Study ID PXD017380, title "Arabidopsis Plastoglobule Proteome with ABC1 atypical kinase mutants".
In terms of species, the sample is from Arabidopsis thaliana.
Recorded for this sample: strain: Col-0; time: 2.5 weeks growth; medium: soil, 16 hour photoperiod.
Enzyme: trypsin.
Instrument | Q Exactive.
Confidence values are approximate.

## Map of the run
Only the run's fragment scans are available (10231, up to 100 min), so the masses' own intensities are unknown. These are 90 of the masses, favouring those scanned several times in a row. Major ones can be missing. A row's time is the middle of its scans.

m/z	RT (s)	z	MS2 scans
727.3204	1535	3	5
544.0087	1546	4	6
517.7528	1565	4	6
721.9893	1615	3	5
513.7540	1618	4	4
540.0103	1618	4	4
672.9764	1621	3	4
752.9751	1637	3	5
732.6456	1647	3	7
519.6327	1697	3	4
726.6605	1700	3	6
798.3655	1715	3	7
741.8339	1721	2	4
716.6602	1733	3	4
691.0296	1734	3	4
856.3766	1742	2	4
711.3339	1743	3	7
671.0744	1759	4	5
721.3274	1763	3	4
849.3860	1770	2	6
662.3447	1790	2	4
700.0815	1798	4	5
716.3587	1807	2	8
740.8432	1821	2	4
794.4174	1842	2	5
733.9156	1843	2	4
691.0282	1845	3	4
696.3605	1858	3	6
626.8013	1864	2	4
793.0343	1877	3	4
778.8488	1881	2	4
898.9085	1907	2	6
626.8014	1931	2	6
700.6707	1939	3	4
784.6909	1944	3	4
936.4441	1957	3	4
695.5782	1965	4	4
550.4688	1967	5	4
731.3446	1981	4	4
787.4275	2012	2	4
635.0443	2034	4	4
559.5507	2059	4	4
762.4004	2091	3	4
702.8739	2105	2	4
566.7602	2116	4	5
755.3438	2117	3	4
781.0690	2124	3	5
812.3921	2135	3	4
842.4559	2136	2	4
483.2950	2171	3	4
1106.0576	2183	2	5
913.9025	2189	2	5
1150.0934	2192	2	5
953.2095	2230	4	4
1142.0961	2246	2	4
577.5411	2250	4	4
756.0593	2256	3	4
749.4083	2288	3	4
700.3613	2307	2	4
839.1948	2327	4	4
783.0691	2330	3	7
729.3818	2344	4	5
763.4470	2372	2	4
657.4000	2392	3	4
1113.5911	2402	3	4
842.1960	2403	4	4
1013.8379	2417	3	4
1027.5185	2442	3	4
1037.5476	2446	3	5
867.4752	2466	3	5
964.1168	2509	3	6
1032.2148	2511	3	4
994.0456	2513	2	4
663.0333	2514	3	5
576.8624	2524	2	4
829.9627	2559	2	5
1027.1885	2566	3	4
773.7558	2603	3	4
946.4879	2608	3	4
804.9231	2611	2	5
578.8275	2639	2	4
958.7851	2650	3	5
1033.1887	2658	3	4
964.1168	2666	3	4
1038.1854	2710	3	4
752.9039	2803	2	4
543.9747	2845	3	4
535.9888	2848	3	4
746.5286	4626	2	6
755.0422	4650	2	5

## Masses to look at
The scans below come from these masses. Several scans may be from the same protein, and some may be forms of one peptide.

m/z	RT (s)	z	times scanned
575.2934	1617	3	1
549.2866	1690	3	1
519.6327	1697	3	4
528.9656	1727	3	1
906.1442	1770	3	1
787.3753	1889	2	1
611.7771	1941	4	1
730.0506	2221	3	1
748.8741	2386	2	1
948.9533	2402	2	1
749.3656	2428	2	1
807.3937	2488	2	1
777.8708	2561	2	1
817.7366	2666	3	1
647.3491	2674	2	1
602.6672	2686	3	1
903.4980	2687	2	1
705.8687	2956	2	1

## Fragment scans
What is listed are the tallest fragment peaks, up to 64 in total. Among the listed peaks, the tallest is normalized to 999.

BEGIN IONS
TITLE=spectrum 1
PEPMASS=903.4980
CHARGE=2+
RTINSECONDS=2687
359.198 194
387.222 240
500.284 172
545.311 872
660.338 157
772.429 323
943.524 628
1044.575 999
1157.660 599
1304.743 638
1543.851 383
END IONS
Assigned peaks:
y5	545.31
y6	660.34
y15++	772.43
y9	943.52
y10	1044.58
y11	1157.66
y12	1304.74
y15	1543.85
Proposed sequence: YVPAAFLTGLLDPVSSR
Reliability: 0.90
Protein: hypothetical protein (AT9943_LOCUS5496, A0A7G2E7B3)

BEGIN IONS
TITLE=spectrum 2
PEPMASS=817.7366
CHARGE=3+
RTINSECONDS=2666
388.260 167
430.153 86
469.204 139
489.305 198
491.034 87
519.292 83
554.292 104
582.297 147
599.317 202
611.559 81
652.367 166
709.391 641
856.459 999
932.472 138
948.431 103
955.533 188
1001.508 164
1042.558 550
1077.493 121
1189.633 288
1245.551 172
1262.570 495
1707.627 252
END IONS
Assigned peaks:
y4	388.26
b6-NH3	469.20
y5	489.31
b7-NH3	582.30
b7	599.32
y6	652.37
y7	709.39
y8	856.46
b10	948.43
y9	955.53
y10	1042.56
b11	1077.49
y11	1189.63
b13-NH3	1245.55
b13	1262.57
Proposed sequence: NSGLGGLSFDEGQFSVFGYTIAGK
Reliability: 0.90
Protein: Peptidyl-prolyl cis-trans isomerase CYP37, chloroplastic (CYP37, P82869)

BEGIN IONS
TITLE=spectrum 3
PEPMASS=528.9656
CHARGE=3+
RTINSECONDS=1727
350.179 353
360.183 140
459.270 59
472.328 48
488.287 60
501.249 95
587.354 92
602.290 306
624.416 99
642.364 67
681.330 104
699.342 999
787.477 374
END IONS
Assigned peaks:
y6++	350.18
internal KPVY	488.29
y4	501.25
y5	602.29
b6	624.42
y6-H2O	681.33
y6	699.34
b7	787.48
Proposed sequence: ISVKPVYVPTS(fo)PNR
Reliability: 0.35
Protein: Tocopherol cyclase, chloroplastic (VTE1, Q94FY7), if the peptide is right

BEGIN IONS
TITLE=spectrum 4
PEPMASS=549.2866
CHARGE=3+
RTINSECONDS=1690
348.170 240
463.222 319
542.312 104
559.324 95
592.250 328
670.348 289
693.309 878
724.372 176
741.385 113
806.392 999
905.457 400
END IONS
Assigned peaks:
y5	463.22
y6	592.25
b6	670.35
y7	693.31
b7-NH3	724.37
b7	741.39
y8	806.39
y9	905.46
Proposed sequence: LNTVNQAVITEDGSGK
Reliability: 0.90
Protein: Peptidyl-prolyl cis-trans isomerase CYP37, chloroplastic (CYP37, P82869)

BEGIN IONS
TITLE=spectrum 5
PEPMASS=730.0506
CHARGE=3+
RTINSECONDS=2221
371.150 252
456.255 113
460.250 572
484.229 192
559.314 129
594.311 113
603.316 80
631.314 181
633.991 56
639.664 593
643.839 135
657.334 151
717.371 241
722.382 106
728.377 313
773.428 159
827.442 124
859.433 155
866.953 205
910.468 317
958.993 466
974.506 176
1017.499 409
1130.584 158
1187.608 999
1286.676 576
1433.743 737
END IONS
Assigned peaks:
y5	559.31
y11++	594.31
internal PSDALF	631.31
y18+++	639.66
y12++	643.84
y13++	717.37
y6	722.38
y7	859.43
y16++	866.95
y17++	910.47
y18++	958.99
y9	1017.50
y10	1130.58
y11	1187.61
y12	1286.68
y13	1433.74
Proposed sequence: ISAPSDALFVGLGTHYVPSEK
Reliability: 0.99
Protein: 3-hydroxyisobutyryl-CoA hydrolase-like protein 3, mitochondrial (At4g13360, Q9T0K7)

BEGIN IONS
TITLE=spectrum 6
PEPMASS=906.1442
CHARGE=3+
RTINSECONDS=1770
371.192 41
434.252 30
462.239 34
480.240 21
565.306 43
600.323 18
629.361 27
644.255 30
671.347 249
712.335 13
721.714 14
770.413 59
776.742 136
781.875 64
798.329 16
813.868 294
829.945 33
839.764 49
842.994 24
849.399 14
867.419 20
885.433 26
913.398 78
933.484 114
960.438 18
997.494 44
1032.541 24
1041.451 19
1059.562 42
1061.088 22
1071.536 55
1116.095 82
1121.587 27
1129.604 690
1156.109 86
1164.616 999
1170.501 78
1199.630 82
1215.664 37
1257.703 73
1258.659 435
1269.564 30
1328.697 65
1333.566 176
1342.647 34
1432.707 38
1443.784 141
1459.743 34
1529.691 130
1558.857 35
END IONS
Assigned peaks:
b4-H2O	371.19
y10++	565.31
y11++	629.36
internal PNSETD	644.26
y6	671.35
y7	770.41
y15++	842.99
y8	933.48
y9	1032.54
y20++	1116.10
y10	1129.60
y21-NH3++	1156.11
y21++	1164.62
y11	1257.70
y23++	1258.66
b13-H2O	1342.65
y13	1443.78
b14	1459.74
Proposed sequence: SISTPNSETDKISVKPVYVPTSPNR
Reliability: 0.90
Protein: Tocopherol cyclase, chloroplastic (VTE1, Q94FY7)

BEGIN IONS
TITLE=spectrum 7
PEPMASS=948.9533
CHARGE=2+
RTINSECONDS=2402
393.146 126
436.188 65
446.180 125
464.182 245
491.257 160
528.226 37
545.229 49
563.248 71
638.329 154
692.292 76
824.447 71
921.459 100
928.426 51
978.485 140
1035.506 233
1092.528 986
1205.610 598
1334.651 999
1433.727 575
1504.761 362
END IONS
Assigned peaks:
b4	393.15
a5	436.19
b5	464.18
y4	491.26
b6	563.25
y5	638.33
b7	692.29
y7	921.46
y8	978.49
y9	1035.51
y10	1092.53
y11	1205.61
y12	1334.65
y13	1433.73
y14	1504.76
Proposed sequence: SSM(ox)AAVEIGGGPWFGTWK
Reliability: 0.99
Protein: Tocopherol cyclase, chloroplastic (VTE1, Q94FY7)

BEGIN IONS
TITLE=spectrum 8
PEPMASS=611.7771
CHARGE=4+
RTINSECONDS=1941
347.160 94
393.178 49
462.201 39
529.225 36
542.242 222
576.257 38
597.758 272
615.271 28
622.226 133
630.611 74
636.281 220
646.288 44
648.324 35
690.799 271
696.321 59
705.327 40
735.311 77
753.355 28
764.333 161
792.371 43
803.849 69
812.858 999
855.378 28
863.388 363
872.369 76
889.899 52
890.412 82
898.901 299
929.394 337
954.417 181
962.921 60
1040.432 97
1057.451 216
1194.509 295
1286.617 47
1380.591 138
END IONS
Assigned peaks:
internal EGFQ	462.20
y9++	529.23
y13+++	542.24
y10++	597.76
y5	622.23
y11++	690.80
y6	735.31
y12++	764.33
y13-H2O++	803.85
y13++	812.86
y14++	863.39
y7	872.37
y15-H2O++	889.90
y15++	898.90
y8	929.39
y16-NH3++	954.42
y9-NH3	1040.43
y9	1057.45
y10	1194.51
y11	1380.59
Proposed sequence: VSEGFQATPFWHQGHIC(cam)DDGR
Reliability: 0.99
Protein: Tocopherol cyclase, chloroplastic (VTE1, Q94FY7)

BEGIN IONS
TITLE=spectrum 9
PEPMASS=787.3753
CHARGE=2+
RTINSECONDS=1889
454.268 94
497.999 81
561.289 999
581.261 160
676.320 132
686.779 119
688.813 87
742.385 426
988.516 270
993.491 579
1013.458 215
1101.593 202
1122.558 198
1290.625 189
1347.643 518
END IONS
Assigned peaks:
y5	561.29
b6	581.26
y6	676.32
y9	993.49
b10	1013.46
y12	1290.63
y13	1347.64
Proposed sequence: PEGPAEGFIDPSTEK
Reliability: 0.90
Protein: Peptidyl-prolyl cis-trans isomerase CYP38, chloroplastic (CYP38, Q9SSA5)

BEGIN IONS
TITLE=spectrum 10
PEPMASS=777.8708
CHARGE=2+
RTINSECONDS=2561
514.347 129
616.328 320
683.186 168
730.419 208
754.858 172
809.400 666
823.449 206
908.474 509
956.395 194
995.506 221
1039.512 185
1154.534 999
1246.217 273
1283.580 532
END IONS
Assigned peaks:
y6	809.40
y7	908.47
y8	1039.51
y9	1154.53
y10	1283.58
Proposed sequence: SALEDMVMFNLER
Reliability: 0.90
Protein: Solanesyl diphosphate synthase 2, chloroplastic (SPS2, Q76FS5)

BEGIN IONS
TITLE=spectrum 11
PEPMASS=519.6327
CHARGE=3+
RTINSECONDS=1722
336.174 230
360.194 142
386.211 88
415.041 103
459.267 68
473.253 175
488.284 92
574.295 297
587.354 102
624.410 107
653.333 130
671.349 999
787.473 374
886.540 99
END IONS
Assigned peaks:
y6++	336.17
internal PVY	360.19
y3	386.21
y4	473.25
y5	574.30
b6	624.41
y6-H2O	653.33
y6	671.35
b7	787.47
b8	886.54
Proposed sequence: ISVKPVYVPTSPNR
Reliability: 0.90
Protein: Tocopherol cyclase, chloroplastic (VTE1, Q94FY7)

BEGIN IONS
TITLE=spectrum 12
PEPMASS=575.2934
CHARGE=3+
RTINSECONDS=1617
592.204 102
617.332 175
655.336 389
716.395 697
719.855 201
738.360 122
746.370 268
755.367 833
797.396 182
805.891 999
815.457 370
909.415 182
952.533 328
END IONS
Assigned peaks:
y5	617.33
y11++	655.34
y6	716.40
y12++	719.86
y13-H2O++	746.37
y13++	755.37
y14-NH3++	797.40
y14++	805.89
y7	815.46
b8	909.42
y8	952.53
Proposed sequence: ITAENENHVVELEAR
Reliability: 0.99
Protein: Tocopherol cyclase, chloroplastic (VTE1, Q94FY7)

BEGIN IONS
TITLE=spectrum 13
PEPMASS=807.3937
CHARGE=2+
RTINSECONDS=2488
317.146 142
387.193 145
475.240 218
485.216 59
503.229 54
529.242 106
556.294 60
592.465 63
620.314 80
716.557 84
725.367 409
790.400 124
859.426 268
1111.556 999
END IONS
Assigned peaks:
b4	317.15
b5-H2O	485.22
b5	503.23
y4	529.24
y6	725.37
y10	1111.56
Proposed sequence: STAGWPAAFPVFEPH
Reliability: 0.90
Protein: Tocopherol cyclase, chloroplastic (VTE1, Q94FY7)

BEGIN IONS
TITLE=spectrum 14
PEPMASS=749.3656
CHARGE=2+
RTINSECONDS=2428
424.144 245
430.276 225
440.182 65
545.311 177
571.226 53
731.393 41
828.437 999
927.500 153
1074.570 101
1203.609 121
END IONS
Assigned peaks:
y4	430.28
internal YEF	440.18
y5	545.31
b4	571.23
y6	731.39
y7	828.44
y8	927.50
y9	1074.57
y10	1203.61
Proposed sequence: MYEFVPWN(deam)GVVR
Reliability: 0.98
Protein: Tocopherol cyclase, chloroplastic (VTE1, Q94FY7)

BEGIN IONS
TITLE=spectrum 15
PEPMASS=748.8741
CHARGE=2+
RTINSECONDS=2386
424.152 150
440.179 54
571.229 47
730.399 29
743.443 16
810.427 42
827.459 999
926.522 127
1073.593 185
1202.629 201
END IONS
Compared with scan 14, the neutral mass is about 0.98 Da lighter. Recurring here: scan 14's b4. Shifted by that mass: scan 14's y6 to 730.40, y7 to 827.46, y8 to 926.52, y9 to 1073.59, y10 to 1202.63.
Assigned peaks:
b3	424.15
internal YEF	440.18
b4	571.23
y6	730.40
y7-NH3	810.43
y7	827.46
y8	926.52
y9	1073.59
y10	1202.63
Proposed sequence: MYEFVPWNGVVR
Reliability: 0.90
Protein: Tocopherol cyclase, chloroplastic (VTE1, Q94FY7)

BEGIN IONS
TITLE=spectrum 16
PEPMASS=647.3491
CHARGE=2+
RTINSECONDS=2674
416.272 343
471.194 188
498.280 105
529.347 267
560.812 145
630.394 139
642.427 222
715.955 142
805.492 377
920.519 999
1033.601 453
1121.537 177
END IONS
Assigned peaks:
b4-H2O	471.19
y5	529.35
y6	642.43
y7	805.49
y8	920.52
y9	1033.60
Proposed sequence: EMIDYLLGLAR
Reliability: 0.99
Protein: Enoyl-[acyl-carrier-protein] reductase, mitochondrial (At3g45770, Q8LCU7)

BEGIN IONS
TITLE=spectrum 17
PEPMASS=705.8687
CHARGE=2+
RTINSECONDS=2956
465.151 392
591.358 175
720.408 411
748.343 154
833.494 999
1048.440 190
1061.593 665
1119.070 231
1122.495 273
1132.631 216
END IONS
Assigned peaks:
y5	591.36
y9	1061.59
y10	1132.63
Proposed sequence: DYADILEFLVGR
Reliability: 0.90
Protein: Stearoyl-[acyl-carrier-protein] 9-desaturase 7, chloroplastic (FAB2, O22832) (or a close relative)

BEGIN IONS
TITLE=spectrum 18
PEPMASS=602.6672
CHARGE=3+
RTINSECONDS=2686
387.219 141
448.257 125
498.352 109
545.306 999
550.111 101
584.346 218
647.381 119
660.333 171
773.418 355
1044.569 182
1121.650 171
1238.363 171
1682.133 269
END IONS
Same neutral mass as scan 1, in a different charge state and at about the same time. Recurring here: that scan's y5, y6 and y10.
Assigned peaks:
y4	448.26
y5	545.31
y6	660.33
y7	773.42
y10	1044.57
Proposed sequence: YVPAAFLTGLLDPVSSR
Reliability: 0.90
Protein: hypothetical protein (AT9943_LOCUS5496, A0A7G2E7B3)

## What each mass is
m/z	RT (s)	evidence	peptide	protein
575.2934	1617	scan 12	ITAENENHVVELEAR	VTE1
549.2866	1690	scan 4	LNTVNQAVITEDGSGK	CYP37
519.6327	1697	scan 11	ISVKPVYVPTSPNR	VTE1
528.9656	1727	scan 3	ISVKPVYVPTS(fo)PNR (only a guess)	VTE1, if the peptide is right
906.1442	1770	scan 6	SISTPNSETDKISVKPVYVPTSPNR	VTE1
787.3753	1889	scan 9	PEGPAEGFIDPSTEK	CYP38
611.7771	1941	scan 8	VSEGFQATPFWHQGHIC(cam)DDGR	VTE1
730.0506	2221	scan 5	ISAPSDALFVGLGTHYVPSEK	At4g13360
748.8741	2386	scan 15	MYEFVPWNGVVR	VTE1
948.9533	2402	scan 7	SSM(ox)AAVEIGGGPWFGTWK	VTE1
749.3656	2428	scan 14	MYEFVPWN(deam)GVVR	VTE1
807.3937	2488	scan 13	STAGWPAAFPVFEPH	VTE1
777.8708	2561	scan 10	SALEDMVMFNLER	SPS2
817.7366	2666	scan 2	NSGLGGLSFDEGQFSVFGYTIAGK	CYP37
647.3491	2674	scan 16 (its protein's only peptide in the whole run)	EMIDYLLGLAR	At3g45770 (rests on one peptide)
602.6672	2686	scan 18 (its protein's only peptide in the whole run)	YVPAAFLTGLLDPVSSR	hypothetical protein (A0A7G2E7B3) (rests on one peptide)
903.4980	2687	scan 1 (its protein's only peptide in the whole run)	YVPAAFLTGLLDPVSSR	hypothetical protein (A0A7G2E7B3) (rests on one peptide)
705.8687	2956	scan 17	DYADILEFLVGR	FAB2 (or a close relative)

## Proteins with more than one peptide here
- Scans 2 and 4: 2 peptides of Peptidyl-prolyl cis-trans isomerase CYP37, chloroplastic (CYP37, P82869). These scans cover residues 323-338 and 406-429 of its 466 residues.
- Scans 6, 7, 8, 11, 12, 13, 14 and 15: 7 peptides of Tocopherol cyclase, chloroplastic (VTE1, Q94FY7). These scans cover residues 49-73, 195-215, 246-260, 349-360, 371-385 and 436-453 of its 488 residues. Scan 3 may belong here too.